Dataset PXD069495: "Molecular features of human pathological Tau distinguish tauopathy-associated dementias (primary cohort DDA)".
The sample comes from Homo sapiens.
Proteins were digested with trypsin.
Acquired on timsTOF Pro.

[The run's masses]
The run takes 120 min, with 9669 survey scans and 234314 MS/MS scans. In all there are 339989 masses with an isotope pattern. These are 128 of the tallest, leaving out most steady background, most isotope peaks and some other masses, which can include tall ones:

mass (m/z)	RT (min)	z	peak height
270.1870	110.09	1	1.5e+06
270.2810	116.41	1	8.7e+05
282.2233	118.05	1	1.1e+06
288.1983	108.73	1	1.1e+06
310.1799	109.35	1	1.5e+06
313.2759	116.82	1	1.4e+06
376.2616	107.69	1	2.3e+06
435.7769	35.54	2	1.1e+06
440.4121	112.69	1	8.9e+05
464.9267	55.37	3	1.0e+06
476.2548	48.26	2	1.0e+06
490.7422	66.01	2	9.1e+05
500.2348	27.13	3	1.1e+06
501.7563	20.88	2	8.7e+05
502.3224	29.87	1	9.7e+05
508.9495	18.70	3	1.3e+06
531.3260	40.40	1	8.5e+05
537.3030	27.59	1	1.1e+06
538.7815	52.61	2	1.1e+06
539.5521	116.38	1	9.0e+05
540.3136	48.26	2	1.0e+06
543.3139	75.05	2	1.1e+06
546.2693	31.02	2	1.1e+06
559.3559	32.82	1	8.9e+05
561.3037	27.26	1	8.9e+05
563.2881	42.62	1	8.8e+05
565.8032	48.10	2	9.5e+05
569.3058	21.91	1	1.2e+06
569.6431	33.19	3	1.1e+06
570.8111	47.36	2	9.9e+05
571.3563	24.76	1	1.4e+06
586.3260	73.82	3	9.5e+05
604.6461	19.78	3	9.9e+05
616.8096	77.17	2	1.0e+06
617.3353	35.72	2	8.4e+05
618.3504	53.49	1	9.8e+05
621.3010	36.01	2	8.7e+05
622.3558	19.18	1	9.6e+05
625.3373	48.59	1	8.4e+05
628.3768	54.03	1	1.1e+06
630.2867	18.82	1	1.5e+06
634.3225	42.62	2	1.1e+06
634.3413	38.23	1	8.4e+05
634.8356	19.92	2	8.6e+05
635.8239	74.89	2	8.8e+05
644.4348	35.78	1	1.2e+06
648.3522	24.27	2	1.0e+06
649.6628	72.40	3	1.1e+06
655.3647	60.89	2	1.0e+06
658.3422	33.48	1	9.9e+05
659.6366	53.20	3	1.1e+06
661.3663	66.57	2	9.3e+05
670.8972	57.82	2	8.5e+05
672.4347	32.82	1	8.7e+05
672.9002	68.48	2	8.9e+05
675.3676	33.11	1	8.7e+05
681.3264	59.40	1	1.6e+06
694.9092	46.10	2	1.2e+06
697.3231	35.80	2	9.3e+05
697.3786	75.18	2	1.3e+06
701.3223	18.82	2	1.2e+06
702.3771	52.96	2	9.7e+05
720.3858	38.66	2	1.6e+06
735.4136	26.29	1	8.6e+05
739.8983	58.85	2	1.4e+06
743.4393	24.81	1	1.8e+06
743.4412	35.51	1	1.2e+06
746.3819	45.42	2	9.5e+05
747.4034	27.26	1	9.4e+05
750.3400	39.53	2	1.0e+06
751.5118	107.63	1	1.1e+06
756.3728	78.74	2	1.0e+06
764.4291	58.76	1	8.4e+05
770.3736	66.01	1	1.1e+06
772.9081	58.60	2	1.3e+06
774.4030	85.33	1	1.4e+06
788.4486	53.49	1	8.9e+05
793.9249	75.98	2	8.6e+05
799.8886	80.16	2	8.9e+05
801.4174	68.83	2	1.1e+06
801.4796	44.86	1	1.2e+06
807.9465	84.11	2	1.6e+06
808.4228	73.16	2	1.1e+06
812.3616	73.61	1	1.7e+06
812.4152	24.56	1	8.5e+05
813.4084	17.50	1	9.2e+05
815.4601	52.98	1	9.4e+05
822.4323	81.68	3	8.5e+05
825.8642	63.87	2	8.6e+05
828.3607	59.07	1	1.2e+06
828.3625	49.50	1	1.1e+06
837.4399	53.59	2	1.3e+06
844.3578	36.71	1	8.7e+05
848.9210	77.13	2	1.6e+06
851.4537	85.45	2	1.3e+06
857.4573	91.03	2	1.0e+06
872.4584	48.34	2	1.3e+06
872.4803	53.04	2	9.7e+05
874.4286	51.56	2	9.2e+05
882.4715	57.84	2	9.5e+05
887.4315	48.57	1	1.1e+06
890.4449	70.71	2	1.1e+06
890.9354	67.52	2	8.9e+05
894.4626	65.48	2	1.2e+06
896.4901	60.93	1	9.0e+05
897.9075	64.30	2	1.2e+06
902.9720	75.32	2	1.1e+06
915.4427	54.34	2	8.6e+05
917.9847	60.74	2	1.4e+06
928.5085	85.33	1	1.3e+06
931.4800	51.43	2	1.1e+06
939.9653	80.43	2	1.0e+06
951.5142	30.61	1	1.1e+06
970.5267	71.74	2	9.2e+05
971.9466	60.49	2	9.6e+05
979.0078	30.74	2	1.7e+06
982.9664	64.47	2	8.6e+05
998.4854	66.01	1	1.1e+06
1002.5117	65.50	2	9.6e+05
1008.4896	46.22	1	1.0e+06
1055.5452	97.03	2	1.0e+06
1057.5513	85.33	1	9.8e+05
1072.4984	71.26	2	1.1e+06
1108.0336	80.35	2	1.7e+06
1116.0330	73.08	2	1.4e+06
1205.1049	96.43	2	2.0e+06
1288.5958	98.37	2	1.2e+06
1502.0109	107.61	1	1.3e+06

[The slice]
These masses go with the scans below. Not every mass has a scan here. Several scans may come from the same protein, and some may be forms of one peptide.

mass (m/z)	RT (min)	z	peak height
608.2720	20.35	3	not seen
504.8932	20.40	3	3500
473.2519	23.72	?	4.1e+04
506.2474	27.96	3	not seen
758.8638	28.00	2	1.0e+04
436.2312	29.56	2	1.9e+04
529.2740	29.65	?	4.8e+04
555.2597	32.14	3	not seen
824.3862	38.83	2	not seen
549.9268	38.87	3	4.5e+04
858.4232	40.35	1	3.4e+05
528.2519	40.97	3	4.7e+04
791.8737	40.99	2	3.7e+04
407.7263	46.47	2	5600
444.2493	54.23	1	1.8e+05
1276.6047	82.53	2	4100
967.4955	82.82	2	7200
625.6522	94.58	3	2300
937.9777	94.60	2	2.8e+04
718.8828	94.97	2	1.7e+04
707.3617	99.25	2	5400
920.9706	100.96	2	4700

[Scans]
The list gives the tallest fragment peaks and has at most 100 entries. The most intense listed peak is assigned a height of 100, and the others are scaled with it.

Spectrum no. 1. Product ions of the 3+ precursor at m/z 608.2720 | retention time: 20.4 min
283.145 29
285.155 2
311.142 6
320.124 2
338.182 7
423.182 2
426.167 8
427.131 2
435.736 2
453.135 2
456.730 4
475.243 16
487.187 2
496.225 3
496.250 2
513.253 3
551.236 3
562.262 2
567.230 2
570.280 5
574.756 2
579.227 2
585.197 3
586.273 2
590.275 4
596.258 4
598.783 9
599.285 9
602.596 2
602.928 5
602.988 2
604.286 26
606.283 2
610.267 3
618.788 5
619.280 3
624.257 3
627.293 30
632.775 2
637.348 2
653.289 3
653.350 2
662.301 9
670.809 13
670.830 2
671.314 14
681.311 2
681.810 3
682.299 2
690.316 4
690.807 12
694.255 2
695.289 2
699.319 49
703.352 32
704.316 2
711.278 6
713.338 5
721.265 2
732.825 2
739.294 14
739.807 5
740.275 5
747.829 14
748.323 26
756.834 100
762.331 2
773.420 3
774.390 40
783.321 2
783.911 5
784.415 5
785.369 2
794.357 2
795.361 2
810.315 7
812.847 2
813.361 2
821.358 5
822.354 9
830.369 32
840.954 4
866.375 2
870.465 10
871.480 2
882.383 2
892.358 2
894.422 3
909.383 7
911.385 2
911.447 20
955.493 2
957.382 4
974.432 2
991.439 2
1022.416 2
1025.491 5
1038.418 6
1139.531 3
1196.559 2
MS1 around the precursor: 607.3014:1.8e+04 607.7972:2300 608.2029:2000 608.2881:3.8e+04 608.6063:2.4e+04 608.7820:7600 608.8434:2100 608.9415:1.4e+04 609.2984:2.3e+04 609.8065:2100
Assignments: 338.182: y2 +YR | 475.243: y3 +H | 604.286: y4 +E | 703.352: y5 +V | 774.390: y6 +A | 911.447: y7 +H | 1025.491: y8 +N | 513.253: y8^2+ | 1139.531: y9 +N | 1196.559: y10 +G | 598.783: y10^2+ | 627.293: y11^2+ +G | 670.809: y12^2+ +S | 699.319: y13^2+ +G | 756.834: y14^2+ +D | 830.369: y15^2+ +F | 311.142: b2 +YF | 426.167: b3 +D | 610.267: b12^2+ | 586.273: y4-H2O | 894.422: y7-NH3 | 590.275: y10-NH3^2+ | 662.301: y12-NH3^2+ | 690.316: y13-H2O^2+ | 690.807: y13-NH3^2+ | 747.829: y14-H2O^2+ | 748.323: y14-NH3^2+ | 821.358: y15-H2O^2+ | 283.145: a2 | 602.596: p-NH3^3+ | 320.124: FDG internal | 599.285: y10^2+ isotope | 671.314: y12^2+ isotope
Candidate: YFDGSGGNNHAVEHYR
Estimated confidence: 0.99

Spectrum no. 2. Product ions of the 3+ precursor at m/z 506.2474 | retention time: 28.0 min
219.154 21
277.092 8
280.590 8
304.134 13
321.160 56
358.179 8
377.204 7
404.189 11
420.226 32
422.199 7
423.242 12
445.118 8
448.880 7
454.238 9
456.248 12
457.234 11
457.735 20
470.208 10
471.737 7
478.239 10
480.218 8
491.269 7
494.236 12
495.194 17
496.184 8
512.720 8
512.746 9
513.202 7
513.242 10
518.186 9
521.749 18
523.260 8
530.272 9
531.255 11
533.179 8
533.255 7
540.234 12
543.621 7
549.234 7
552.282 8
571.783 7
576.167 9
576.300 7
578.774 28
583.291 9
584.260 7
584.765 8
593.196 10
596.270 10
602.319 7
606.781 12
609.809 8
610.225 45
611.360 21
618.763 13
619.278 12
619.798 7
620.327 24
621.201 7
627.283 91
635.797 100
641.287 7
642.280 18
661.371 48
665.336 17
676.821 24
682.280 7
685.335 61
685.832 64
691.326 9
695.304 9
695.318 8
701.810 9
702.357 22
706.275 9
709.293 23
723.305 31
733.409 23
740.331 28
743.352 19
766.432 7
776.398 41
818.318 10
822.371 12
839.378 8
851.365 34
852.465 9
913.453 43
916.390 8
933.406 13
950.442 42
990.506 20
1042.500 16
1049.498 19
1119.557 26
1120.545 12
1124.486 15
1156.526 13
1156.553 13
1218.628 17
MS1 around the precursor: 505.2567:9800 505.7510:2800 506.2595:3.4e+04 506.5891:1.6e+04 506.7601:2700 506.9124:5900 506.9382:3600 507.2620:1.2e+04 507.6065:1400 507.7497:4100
Assignments: 321.160: y2 +C[Propionamide]K | 420.226: y3 +V | 661.371: y5 +LQ | 776.398: y6 +D | 913.453: y7 +H | 457.234: y7^2+ | 1042.500: y8 +E | 521.749: y8^2+ | 1156.553: y9 +N | 578.774: y9^2+ | 635.797: y10^2+ +N | 685.335: y11^2+ +V | 304.134: y2-NH3 | 531.255: y4-NH3 | 512.746: y8-H2O^2+ | 513.242: y8-NH3^2+ | 627.283: y10-NH3^2+ | 676.821: y11-NH3^2+ | 456.248: DLQV internal | 494.236: HDLQ internal | 495.194: NNEH internal | 685.832: y11^2+ isotope
Candidate: FVNNEHDLQVC[Propionamide]K
Estimated confidence: 0.99

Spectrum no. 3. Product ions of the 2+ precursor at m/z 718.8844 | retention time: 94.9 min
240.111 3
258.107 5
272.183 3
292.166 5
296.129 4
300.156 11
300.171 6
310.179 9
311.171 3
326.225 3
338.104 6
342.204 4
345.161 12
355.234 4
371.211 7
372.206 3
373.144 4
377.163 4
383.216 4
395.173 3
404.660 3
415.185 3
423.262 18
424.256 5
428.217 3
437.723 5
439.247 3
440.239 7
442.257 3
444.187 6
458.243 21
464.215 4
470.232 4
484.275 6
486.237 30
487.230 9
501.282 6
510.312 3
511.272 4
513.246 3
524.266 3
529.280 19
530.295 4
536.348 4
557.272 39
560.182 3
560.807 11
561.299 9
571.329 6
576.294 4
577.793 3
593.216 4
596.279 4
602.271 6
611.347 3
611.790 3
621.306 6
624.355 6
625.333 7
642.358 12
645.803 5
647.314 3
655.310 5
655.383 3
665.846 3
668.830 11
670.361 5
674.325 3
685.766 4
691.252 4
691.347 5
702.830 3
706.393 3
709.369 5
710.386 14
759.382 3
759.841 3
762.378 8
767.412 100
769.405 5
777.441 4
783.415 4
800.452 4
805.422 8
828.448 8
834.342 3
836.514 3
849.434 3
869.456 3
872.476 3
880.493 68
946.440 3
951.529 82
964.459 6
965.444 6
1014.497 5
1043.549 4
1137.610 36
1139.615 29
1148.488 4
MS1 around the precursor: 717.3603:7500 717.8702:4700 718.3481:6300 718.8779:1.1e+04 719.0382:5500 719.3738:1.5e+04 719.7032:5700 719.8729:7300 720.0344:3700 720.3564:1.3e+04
Assignments: 310.179: y2 +YK | 423.262: y3 +L | 536.348: y4 +L | 710.386: y5 +C[Propionamide] | 767.412: y6 +G | 880.493: y7 +L | 951.529: y8 +A | 1137.610: y9 +W | 300.156: b3 +ADI | 486.237: b4 +W | 557.272: b5 +A | 670.361: b6 +L | 1014.497: b9 +GC[Propionamide]L | 292.166: y2-H2O | 560.807: y9-NH3^2+ | 709.369: b7-H2O | 458.243: a4 | 529.280: a5 | 642.358: a6 | 300.171: IW internal | 345.161: LGC[Propionamide] internal | 371.211: IWA internal
Candidate: ADIWALGC[Propionamide]LLYK
Estimated confidence: 0.99

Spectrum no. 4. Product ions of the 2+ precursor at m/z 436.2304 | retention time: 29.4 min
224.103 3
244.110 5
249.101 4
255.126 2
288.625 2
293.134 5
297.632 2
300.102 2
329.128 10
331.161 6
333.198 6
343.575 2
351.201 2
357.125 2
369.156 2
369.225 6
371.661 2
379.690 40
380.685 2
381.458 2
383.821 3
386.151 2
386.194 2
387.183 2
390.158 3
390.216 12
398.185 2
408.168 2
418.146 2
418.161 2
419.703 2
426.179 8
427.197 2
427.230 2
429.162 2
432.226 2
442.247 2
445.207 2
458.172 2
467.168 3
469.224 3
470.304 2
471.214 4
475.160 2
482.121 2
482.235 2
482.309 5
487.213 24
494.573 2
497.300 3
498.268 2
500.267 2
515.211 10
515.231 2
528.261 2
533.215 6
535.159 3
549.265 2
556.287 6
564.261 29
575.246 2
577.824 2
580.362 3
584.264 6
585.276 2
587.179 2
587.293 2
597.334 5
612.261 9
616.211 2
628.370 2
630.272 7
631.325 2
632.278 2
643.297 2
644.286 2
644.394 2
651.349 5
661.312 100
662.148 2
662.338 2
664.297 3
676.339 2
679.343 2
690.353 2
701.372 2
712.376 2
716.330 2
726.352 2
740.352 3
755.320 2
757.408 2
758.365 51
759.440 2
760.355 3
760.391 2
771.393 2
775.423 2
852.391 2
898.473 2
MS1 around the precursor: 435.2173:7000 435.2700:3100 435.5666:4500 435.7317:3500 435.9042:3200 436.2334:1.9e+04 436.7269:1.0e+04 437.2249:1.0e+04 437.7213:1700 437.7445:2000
Assignments: 333.198: y2 +WK | 390.216: y3 +G | 564.261: y4 +C[Propionamide] | 661.312: y5 +P | 331.161: y5^2+ | 758.365: y6 +P | 379.690: y6^2+ | 482.235: b4 | 644.286: y5-NH3 | 427.230: p-H2O^2+ | 244.110: GW internal | 329.128: PC[Propionamide]G internal | 426.179: PPC[Propionamide]G internal | 515.211: PC[Propionamide]GW internal | 612.261: PPC[Propionamide]GW internal
Candidate: IPPC[Propionamide]GWK
Estimated confidence: 0.99

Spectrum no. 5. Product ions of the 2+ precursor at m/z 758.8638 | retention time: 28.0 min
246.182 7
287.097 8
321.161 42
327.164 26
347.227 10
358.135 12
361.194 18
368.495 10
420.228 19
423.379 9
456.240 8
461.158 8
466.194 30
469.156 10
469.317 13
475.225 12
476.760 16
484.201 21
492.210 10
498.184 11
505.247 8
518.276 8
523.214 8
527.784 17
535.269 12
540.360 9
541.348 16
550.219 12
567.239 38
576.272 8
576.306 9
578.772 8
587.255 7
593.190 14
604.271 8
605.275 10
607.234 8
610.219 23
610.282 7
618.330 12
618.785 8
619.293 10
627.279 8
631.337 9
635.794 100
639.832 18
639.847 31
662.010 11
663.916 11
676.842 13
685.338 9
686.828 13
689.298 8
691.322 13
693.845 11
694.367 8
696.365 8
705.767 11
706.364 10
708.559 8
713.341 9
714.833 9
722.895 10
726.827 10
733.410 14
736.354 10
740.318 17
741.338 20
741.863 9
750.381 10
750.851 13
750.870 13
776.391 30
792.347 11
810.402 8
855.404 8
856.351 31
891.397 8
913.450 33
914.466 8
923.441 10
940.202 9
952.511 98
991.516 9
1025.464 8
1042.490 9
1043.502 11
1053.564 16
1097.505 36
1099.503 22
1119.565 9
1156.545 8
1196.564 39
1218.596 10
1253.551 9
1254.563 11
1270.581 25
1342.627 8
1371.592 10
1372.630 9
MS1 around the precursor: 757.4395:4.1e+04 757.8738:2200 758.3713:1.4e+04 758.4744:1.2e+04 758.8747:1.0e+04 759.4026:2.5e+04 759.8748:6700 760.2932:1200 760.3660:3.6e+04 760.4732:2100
Same neutral mass as scan 2, in a different charge state and at about the same time. The peaks in common include scan 2's y3, y6, y7, y8, y9, y9^2+, y10^2+ and y11^2+.
Assignments: 321.161: y2 +C[Propionamide]K | 420.228: y3 +V | 776.391: y6 +DLQ | 913.450: y7 +H | 1042.490: y8 +E | 1156.545: y9 +N | 578.772: y9^2+ | 1270.581: y10 +N | 635.794: y10^2+ | 685.338: y11^2+ +V | 361.194: b3 +FVN | 475.225: b4 +N | 604.271: b5 +E | 741.338: b6 +H | 856.351: b7 +D | 1097.505: b9 +LQ | 1196.564: b10 +V | 1025.464: y8-NH3 | 1253.551: y10-NH3 | 627.279: y10-NH3^2+ | 587.255: b5-NH3 | 358.135: NNE internal | 1043.502: y8 isotope | 1254.563: y10-NH3 isotope
Candidate: FVNNEHDLQVC[Propionamide]K
Estimated confidence: 0.99

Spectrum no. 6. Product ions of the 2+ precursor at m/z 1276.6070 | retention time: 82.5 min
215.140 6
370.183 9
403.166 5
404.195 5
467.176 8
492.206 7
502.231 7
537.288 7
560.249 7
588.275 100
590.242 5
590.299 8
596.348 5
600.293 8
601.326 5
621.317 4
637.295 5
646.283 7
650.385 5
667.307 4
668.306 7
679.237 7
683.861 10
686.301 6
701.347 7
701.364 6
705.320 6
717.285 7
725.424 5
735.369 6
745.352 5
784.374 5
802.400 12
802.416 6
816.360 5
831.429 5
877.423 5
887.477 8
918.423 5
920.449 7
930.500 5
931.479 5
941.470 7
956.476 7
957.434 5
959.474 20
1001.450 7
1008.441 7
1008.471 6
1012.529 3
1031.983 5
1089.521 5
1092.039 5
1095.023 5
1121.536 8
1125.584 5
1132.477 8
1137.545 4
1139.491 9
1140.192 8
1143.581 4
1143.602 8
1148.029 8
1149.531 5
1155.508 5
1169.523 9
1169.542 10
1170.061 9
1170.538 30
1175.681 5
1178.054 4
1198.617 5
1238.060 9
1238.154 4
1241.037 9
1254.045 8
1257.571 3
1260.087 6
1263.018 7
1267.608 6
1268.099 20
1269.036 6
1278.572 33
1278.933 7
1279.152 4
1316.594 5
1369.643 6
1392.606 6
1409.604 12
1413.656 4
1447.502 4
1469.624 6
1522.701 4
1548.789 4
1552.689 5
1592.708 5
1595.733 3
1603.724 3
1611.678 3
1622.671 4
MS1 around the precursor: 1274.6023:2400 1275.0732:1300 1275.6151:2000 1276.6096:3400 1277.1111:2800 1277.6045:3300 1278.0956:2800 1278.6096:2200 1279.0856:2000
Assignments: 588.275: y5 | 701.364: y6 +I | 802.400: y7 +T | 1409.604: y12 | 705.320: y12^2+ | 1522.701: y13 +I | 1169.542: y21^2+ | 215.140: b2 +TL | 959.474: b9 | 1143.602: b11 +AI | 1603.724: b15 | 931.479: y8-H2O | 1392.606: y12-NH3 | 941.470: b9-H2O | 1012.529: b10-H2O | 1125.584: b11-H2O | 1267.608: p-H2O^2+ | 1268.099: p-NH3^2+ | 403.166: IC[Propionamide]D internal | 646.283: PFGESQ internal
Candidate: TLPFGESQVAIC[Propionamide]DGNFTIPDNSR
Estimated confidence: 0.90

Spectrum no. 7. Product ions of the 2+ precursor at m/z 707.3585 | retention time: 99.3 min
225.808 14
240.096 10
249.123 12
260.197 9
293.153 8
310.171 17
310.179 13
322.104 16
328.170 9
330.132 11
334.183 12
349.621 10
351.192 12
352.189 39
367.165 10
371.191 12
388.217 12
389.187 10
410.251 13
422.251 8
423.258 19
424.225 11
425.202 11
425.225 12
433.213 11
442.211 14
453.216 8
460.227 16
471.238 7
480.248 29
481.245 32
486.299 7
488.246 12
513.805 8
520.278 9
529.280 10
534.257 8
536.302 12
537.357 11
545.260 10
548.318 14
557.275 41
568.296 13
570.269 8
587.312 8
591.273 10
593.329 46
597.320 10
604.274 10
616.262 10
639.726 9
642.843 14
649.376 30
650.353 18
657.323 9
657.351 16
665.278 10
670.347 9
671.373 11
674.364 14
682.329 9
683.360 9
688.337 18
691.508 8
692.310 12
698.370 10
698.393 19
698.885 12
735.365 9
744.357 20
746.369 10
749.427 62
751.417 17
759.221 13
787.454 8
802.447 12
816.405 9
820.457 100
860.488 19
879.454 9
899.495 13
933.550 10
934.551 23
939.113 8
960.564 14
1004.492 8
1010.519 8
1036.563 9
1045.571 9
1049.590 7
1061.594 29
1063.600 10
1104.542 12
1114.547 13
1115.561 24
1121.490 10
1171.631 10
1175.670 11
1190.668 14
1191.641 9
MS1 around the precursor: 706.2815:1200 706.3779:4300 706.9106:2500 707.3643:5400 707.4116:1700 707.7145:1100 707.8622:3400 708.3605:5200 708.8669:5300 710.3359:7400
Assignments: 310.179: y2 +YK | 423.258: y3 +L | 744.357: y6 +GC[Trioxidation]L | 1114.547: y9 +WAL | 557.275: b5 | 670.347: b6 +L | 1104.542: b10 | 293.153: y2-NH3
Candidate: ADIWALGC[Trioxidation]LLYK
Estimated confidence: 0.35

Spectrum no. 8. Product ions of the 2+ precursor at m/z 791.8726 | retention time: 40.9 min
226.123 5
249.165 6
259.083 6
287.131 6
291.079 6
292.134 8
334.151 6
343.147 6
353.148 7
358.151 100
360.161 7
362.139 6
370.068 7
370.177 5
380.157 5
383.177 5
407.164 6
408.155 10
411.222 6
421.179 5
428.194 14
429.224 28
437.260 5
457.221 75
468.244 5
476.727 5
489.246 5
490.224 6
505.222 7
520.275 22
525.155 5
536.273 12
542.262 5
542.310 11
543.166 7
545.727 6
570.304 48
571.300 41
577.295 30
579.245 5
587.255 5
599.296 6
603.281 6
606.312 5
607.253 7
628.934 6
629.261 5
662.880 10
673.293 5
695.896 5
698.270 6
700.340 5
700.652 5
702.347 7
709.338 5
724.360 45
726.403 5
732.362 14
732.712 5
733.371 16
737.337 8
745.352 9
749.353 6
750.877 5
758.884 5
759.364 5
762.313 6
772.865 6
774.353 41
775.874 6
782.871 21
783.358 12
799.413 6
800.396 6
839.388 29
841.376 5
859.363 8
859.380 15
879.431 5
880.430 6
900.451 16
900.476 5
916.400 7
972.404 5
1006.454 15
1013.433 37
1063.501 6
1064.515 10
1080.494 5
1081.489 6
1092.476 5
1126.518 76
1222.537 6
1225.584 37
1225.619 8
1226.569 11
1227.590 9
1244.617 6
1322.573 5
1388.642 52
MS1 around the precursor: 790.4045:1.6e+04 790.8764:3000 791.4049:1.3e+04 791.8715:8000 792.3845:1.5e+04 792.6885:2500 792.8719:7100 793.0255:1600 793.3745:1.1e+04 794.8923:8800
Assignments: 520.275: y5 | 577.295: y6 +G | 724.360: y7 +F | 839.388: y8 +D | 1013.433: y9 +C[Propionamide] | 1126.518: y10 +L | 1225.584: y11 +V | 1388.642: y12 +Y | 358.151: b3 +GHY | 457.221: b4 +V | 570.304: b5 +L | 859.380: b7 +C[Propionamide]D | 1006.454: b8 +F | 1322.573: b12 | 841.376: b7-H2O | 421.179: b7-H2O^2+ | 429.224: a4 | 542.310: a5 | 782.871: p-H2O^2+ | 783.358: p-NH3^2+
Candidate: GHYVLC[Propionamide]DFGSATNK
Estimated confidence: 0.99

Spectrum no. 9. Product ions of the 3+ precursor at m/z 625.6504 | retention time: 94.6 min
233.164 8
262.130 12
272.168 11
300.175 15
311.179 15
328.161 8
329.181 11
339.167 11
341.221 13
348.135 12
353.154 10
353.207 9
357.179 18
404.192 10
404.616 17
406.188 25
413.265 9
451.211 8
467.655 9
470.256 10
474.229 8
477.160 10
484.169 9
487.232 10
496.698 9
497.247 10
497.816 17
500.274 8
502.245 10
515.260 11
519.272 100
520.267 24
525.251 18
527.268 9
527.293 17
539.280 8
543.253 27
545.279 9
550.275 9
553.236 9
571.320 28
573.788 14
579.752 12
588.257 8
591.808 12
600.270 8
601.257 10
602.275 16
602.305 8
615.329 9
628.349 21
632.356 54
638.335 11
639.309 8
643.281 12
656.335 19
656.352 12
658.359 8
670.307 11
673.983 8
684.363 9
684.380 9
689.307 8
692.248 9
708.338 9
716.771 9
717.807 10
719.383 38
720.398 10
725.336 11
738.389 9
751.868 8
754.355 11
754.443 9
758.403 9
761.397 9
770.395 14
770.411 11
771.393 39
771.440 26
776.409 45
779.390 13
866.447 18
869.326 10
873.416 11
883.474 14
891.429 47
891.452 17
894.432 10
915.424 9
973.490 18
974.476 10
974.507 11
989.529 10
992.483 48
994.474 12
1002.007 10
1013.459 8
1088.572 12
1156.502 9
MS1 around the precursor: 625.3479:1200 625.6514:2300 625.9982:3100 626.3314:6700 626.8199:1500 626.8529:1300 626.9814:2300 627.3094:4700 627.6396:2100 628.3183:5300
Assignments: 406.188: y3 +C[Propionamide]GR | 519.272: y4 +L | 632.356: y5 +I | 719.383: y6 +S | 776.409: y7 +G | 891.429: y8 +D | 992.483: y9 +T | 357.179: b3 +ENL | 543.253: b4 +W | 656.335: b5 +L | 770.395: b6 +N | 883.474: b7 +L | 502.245: y4-NH3 | 615.329: y5-NH3 | 758.403: y7-H2O | 873.416: y8-H2O | 974.476: y9-H2O | 339.167: b3-H2O | 525.251: b4-H2O | 638.335: b5-H2O | 639.309: b5-NH3 | 866.447: b7-NH3 | 329.181: a3 | 515.260: a4 | 628.349: a5 | 341.221: LNL internal
Candidate: ENLWLNLTDGSILC[Propionamide]GR
Estimated confidence: 0.99

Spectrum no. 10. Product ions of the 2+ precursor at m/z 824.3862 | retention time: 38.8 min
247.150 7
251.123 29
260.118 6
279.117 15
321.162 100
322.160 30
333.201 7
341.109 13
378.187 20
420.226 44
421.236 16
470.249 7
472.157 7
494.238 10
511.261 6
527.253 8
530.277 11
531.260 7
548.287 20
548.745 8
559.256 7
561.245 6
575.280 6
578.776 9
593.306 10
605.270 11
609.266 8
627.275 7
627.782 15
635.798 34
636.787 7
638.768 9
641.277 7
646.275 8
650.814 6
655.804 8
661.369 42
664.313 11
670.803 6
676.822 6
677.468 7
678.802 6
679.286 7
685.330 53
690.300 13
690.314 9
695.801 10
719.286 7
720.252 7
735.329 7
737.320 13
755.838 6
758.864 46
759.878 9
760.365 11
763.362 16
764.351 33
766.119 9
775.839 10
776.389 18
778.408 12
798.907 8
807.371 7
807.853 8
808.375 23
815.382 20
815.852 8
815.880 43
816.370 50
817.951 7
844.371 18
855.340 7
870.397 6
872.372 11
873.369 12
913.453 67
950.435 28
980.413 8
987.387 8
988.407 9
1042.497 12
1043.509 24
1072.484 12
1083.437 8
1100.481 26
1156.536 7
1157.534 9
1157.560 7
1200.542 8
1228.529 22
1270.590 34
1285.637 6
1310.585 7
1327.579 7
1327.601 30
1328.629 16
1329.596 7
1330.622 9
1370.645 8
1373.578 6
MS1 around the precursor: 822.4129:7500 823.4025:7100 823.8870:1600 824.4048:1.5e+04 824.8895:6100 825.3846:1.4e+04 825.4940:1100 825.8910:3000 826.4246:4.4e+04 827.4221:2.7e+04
Relative to scan 2, the neutral mass is about 131.04 Da heavier. Recurring here: scan 2's y5, y6, y7, y8, y9, y9^2+, y10^2+ and y11^2+.
Assignments: 321.162: y2 +C[Propionamide]K | 420.226: y3 +V | 548.287: y4 +Q | 661.369: y5 +L | 776.389: y6 +D | 913.453: y7 +H | 1042.497: y8 +E | 1156.536: y9 +N | 578.776: y9^2+ | 1270.590: y10 +N | 635.798: y10^2+ | 685.330: y11^2+ +V | 758.864: y12^2+ +F | 279.117: b2 +MF | 378.187: b3 +V | 872.372: b7 | 987.387: b8 +D | 1100.481: b9 +L | 1228.529: b10 +Q | 1327.601: b11 +V | 664.313: b11^2+ | 530.277: y4-H2O | 531.260: y4-NH3 | 627.275: y10-NH3^2+ | 676.822: y11-NH3^2+ | 855.340: b7-NH3 | 1083.437: b9-NH3 | 1310.585: b11-NH3 | 655.804: b11-NH3^2+ | 251.123: a2 | 844.371: a7 | 1072.484: a9 | 1200.542: a10 | 815.382: p-H2O^2+ | 815.880: p-NH3^2+ | 494.238: HDLQ internal | 873.369: b7 isotope | 1157.534: y9 isotope
Candidate: MFVNNEHDLQVC[Propionamide]K
Estimated confidence: 0.99

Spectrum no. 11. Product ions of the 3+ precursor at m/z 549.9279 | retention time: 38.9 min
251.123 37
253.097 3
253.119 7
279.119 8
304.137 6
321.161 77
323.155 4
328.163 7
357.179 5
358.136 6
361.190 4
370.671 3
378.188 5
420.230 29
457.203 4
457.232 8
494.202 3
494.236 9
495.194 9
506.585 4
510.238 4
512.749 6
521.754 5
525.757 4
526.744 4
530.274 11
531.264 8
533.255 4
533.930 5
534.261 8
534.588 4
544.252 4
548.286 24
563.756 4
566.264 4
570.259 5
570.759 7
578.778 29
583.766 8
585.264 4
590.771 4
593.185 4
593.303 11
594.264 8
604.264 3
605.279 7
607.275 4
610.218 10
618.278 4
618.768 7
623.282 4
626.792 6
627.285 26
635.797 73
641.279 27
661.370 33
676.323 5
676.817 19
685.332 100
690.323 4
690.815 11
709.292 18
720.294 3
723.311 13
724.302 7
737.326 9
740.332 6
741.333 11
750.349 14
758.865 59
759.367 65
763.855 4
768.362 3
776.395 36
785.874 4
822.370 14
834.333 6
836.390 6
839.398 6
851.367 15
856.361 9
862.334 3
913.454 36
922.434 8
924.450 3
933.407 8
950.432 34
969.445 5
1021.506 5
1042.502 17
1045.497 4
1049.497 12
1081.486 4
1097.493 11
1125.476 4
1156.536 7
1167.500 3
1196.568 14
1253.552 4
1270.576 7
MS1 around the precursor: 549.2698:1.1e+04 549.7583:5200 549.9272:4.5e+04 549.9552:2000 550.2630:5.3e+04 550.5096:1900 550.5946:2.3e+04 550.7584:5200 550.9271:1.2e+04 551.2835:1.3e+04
The same neutral mass as scan 10, at another charge and at about the same time. Shared peaks include scan 10's y7, y8, y9, y9^2+, y10, y10^2+, y11^2+ and y12^2+.
Assignments: 321.161: y2 +C[Propionamide]K | 420.230: y3 +V | 548.286: y4 +Q | 661.370: y5 +L | 776.395: y6 +D | 913.454: y7 +H | 457.232: y7^2+ | 1042.502: y8 +E | 521.754: y8^2+ | 1156.536: y9 +N | 578.778: y9^2+ | 1270.576: y10 +N | 635.797: y10^2+ | 685.332: y11^2+ +V | 758.865: y12^2+ +F | 279.119: b2 +MF | 378.188: b3 +V | 494.202: b8^2+ | 304.137: y2-NH3 | 530.274: y4-H2O | 531.264: y4-NH3 | 759.367: y6-NH3 | 512.749: y8-H2O^2+ | 570.259: y9-NH3^2+ | 1253.552: y10-NH3 | 626.792: y10-H2O^2+ | 627.285: y10-NH3^2+ | 676.323: y11-H2O^2+ | 676.817: y11-NH3^2+ | 750.349: y12-NH3^2+ | 251.123: a2 | 544.252: p-NH3^3+ | 328.163: VNN internal | 357.179: DLQ internal | 358.136: NNE internal | 361.190: FVN internal | 457.203: VNNE internal | 494.236: HDLQ internal | 495.194: NNEH internal | 570.759: y9-NH3^2+ isotope
Candidate: MFVNNEHDLQVC[Propionamide]K
Estimated confidence: 0.99

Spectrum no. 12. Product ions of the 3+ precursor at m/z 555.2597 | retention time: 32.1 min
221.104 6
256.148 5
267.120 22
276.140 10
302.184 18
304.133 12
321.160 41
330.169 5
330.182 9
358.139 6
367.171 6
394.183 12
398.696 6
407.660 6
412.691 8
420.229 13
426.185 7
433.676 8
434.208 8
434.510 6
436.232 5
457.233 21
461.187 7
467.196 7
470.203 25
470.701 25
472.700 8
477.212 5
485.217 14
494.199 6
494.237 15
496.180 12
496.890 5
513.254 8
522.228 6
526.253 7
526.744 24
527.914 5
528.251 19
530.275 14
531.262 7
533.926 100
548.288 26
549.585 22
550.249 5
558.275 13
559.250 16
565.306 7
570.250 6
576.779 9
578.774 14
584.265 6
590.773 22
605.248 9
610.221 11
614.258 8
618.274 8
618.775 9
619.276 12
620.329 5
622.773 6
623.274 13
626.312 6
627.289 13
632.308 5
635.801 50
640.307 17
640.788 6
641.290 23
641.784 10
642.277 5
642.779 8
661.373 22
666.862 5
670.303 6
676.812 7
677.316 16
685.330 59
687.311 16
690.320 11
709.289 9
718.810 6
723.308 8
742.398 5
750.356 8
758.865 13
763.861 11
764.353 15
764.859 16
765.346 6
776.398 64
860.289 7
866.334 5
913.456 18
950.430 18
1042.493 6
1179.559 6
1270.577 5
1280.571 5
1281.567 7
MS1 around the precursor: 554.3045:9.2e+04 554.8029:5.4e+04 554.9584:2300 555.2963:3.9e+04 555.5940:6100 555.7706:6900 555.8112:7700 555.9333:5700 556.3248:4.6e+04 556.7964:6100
Relative to scan 11, this peptide measures about 16.00 Da heavier. Recurring here: scan 11's y7, y7^2+, y8, y9^2+, y10, y10^2+, y11^2+ and y12^2+. Shifted by that mass: that scan's b3 to 394.183.
Assignments: 321.160: y2 +C[Propionamide]K | 420.229: y3 +V | 548.288: y4 +Q | 661.373: y5 +L | 776.398: y6 +D | 913.456: y7 +H | 457.233: y7^2+ | 1042.493: y8 +E | 578.774: y9^2+ +N | 1270.577: y10 +N | 635.801: y10^2+ | 685.330: y11^2+ +V | 758.865: y12^2+ +F | 394.183: b3 +M[Oxidation]FV | 622.773: b10^2+ | 304.133: y2-NH3 | 530.275: y4-H2O | 531.262: y4-NH3 | 627.289: y10-NH3^2+ | 676.812: y11-NH3^2+ | 750.356: y12-NH3^2+ | 330.182: b3-CH4SO | 605.248: b5-NH3 | 687.311: b6-CH4SO | 614.258: b10-NH3^2+ | 267.120: a2 | 533.926: p-CH4SO^3+ | 549.585: p-NH3^3+ | 358.139: NNE internal | 494.237: HDLQ internal | 496.180: NEHD internal
Candidate: M[Oxidation]FVNNEHDLQVC[Propionamide]K
Estimated confidence: 0.99

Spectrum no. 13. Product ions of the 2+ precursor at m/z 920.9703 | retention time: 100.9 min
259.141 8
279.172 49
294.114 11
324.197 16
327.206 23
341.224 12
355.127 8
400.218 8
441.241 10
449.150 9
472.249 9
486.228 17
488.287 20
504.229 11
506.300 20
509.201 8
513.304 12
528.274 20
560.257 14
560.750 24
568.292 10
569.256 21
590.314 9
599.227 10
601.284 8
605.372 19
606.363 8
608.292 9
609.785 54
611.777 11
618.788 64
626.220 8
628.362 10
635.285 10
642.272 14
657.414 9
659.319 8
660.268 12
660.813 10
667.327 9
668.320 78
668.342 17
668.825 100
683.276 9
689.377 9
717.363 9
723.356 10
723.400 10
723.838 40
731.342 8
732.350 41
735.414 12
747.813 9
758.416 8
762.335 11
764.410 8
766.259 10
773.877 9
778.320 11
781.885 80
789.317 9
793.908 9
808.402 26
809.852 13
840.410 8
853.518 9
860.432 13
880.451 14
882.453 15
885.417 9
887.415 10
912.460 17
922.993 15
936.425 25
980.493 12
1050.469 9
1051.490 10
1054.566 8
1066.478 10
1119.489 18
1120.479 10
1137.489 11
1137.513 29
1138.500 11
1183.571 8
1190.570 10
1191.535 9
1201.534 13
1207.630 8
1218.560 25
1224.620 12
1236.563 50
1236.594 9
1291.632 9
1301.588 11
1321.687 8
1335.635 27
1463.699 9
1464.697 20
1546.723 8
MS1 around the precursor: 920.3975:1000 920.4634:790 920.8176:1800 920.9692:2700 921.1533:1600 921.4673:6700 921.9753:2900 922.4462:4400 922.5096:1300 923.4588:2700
Assignments: 279.172: y2 +LF | 506.300: y4 +QV | 605.372: y5 +V | 486.228: b5 | 660.268: b6 +C[Propionamide] | 936.425: b8 +YL | 1050.469: b9 +N | 1137.489: b10 +S | 1236.563: b11 +V | 1335.635: b12 +V | 1463.699: b13 +Q | 488.287: y4-H2O | 642.272: b6-H2O | 1119.489: b10-H2O | 1120.479: b10-NH3 | 1218.560: b11-H2O | 912.460: p-NH3^2+ | 1138.500: b10 isotope
Candidate: NLGNSC[Propionamide]YLNSVVQVLF
Estimated confidence: 0.99

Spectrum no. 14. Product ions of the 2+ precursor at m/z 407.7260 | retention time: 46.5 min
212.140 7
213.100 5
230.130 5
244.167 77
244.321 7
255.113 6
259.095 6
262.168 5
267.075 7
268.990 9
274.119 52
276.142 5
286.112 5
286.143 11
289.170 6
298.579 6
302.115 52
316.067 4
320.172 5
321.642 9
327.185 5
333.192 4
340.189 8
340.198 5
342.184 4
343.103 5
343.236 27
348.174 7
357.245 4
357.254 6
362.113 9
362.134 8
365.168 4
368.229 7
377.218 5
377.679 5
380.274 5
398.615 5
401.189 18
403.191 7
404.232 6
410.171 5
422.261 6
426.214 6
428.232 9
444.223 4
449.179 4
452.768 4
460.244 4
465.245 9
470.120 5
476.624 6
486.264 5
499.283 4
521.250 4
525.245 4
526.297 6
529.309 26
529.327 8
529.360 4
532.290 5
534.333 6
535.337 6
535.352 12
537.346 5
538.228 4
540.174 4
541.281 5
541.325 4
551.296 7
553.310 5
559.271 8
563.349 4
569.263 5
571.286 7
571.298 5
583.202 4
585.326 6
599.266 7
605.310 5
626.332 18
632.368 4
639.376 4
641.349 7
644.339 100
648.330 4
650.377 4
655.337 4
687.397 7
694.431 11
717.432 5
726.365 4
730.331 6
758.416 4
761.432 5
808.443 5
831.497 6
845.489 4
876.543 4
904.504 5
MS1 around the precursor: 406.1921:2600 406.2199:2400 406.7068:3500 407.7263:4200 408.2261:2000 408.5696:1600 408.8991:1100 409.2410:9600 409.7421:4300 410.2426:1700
Assignments: 244.167: y2 +PK | 343.236: y3 +V | 529.309: y4 +W | 644.339: y5 +D | 286.143: b3 +GLD | 571.286: b5 +WV | 626.332: y5-H2O
Candidate: GLDWVPK
Estimated confidence: 0.90

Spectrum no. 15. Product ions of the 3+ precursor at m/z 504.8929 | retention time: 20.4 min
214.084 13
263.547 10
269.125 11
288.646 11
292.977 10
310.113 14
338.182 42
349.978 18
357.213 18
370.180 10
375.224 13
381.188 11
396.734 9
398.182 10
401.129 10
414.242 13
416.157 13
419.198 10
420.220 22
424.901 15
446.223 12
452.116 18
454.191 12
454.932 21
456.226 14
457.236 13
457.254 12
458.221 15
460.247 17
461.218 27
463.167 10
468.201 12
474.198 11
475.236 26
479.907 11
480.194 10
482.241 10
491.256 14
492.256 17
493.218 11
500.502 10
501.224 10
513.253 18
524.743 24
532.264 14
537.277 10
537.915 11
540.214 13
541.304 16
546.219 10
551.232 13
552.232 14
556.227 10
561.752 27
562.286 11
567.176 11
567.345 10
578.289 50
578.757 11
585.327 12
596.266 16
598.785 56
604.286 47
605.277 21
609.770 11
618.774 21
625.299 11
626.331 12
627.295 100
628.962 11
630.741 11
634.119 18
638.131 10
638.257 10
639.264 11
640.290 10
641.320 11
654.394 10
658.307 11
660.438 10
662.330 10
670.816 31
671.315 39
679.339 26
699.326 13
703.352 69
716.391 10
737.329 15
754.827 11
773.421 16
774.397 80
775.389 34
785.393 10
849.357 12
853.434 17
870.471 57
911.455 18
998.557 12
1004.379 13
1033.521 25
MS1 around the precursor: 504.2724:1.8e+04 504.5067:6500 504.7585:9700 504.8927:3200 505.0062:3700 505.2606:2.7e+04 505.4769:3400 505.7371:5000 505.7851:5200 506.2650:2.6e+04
Relative to scan 1, this peptide measures about 310.14 Da lighter. Shared peaks include that scan's y5, y6, y7, y8^2+, y10^2+, y11^2+, y12^2+ and y13^2+.
Assignments: 338.182: y2 +YR | 475.236: y3 +H | 604.286: y4 +E | 703.352: y5 +V | 774.397: y6 +A | 911.455: y7 +H | 456.226: y7^2+ | 513.253: y8^2+ +N | 598.785: y10^2+ +GN | 627.295: y11^2+ +G | 670.816: y12^2+ +S | 699.326: y13^2+ +G | 457.236: y3-H2O | 458.221: y3-NH3 | 561.752: y9-NH3^2+ | 618.774: y11-NH3^2+ | 671.315: y12^2+ isotope
Candidate: DGSGGNNHAVEHYR
Estimated confidence: 0.99

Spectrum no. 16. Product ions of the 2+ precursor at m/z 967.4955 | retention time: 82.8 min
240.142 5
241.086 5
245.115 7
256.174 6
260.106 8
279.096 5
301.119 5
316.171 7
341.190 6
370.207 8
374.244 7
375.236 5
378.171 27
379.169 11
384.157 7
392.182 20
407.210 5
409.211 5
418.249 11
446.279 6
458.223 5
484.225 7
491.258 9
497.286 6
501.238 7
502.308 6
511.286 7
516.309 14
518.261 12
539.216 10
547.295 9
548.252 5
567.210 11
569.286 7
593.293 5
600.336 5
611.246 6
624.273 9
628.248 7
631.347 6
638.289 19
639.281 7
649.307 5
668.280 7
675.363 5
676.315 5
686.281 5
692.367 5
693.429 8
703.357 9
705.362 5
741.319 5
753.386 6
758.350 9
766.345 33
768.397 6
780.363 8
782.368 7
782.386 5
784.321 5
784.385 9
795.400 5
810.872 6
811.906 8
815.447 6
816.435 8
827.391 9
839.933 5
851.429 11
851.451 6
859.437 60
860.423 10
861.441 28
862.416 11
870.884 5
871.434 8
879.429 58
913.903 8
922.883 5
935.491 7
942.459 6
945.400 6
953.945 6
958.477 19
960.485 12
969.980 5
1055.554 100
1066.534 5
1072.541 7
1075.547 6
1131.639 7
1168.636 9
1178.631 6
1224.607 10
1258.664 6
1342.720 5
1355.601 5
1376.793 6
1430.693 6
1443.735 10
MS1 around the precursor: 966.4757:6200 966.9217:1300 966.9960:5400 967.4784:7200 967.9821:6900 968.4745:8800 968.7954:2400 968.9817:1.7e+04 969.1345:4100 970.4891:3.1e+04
Assignments: 374.244: y3 +LNK | 516.309: y5 +AA | 631.347: y6 +D | 859.437: y8 +PM | 1055.554: y10 +PV | 1168.636: y11 +L | 1443.735: y13 +M[Oxidation]Q | 378.171: b3 +VDY | 491.258: b4 +I | 638.289: b5 +M[Oxidation] | 766.345: b6 +Q | 879.429: b7 +L | 1075.547: b9 +PV | 851.429: y15-H2O^2+ | 862.416: b7-NH3 | 935.491: p-CH4SO^2+ | 958.477: p-H2O^2+ | 370.207: AALN internal | 392.182: DYI internal | 539.216: DYIM[Oxidation] internal
Candidate: VDYIM[Oxidation]QLPVPMDAALNK
Estimated confidence: 0.99

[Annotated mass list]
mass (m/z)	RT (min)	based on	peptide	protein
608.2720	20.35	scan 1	YFDGSGGNNHAVEHYR	USP5
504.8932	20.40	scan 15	DGSGGNNHAVEHYR	USP5
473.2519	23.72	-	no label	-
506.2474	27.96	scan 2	FVNNEHDLQVC[Propionamide]K	AAK1
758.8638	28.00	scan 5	FVNNEHDLQVC[Propionamide]K	AAK1
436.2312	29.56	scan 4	IPPC[Propionamide]GWK	USP5
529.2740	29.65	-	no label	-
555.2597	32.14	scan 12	M[Oxidation]FVNNEHDLQVC[Propionamide]K	AAK1
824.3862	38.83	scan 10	MFVNNEHDLQVC[Propionamide]K	AAK1
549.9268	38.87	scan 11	MFVNNEHDLQVC[Propionamide]K	AAK1
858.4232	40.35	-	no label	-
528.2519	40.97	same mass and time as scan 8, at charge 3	GHYVLC[Propionamide]DFGSATNK	AAK1
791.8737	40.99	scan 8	GHYVLC[Propionamide]DFGSATNK	AAK1
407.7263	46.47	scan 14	GLDWVPK	USP5 (or a close relative)
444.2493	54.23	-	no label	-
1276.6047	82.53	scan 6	TLPFGESQVAIC[Propionamide]DGNFTIPDNSR	AAK1 (or a close relative)
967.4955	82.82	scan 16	VDYIM[Oxidation]QLPVPMDAALNK	USP5
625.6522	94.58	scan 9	ENLWLNLTDGSILC[Propionamide]GR	USP5
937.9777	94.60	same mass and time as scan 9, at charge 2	ENLWLNLTDGSILC[Propionamide]GR	USP5
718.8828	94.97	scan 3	ADIWALGC[Propionamide]LLYK	AAK1 (or a close relative)
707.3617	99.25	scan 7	ADIWALGC[Trioxidation]LLYK (only a guess)	AAK1 (or a close relative), if the peptide is right
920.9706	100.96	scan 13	NLGNSC[Propionamide]YLNSVVQVLF	USP5

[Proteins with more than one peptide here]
- Scans 1, 4, 9, 13, 14, 15 and 16: 7 peptides of Ubiquitin carboxyl-terminal hydrolase 5 (USP5, P45974). These scans cover residues 192-198, 206-221, 223-238, 330-345, 483-499 and 579-585 of its 858 residues. 1 of the peptides could also come from a close relative.
- Scans 2, 3, 5, 6, 8, 10, 11 and 12: 5 peptides of AP2-associated protein kinase 1 (AAK1, Q2M2I8). These scans cover residues 76-88, 188-201, 243-254 and 259-281 of its 961 residues. 2 of the peptides could also come from a close relative. Scan 7 may belong here too.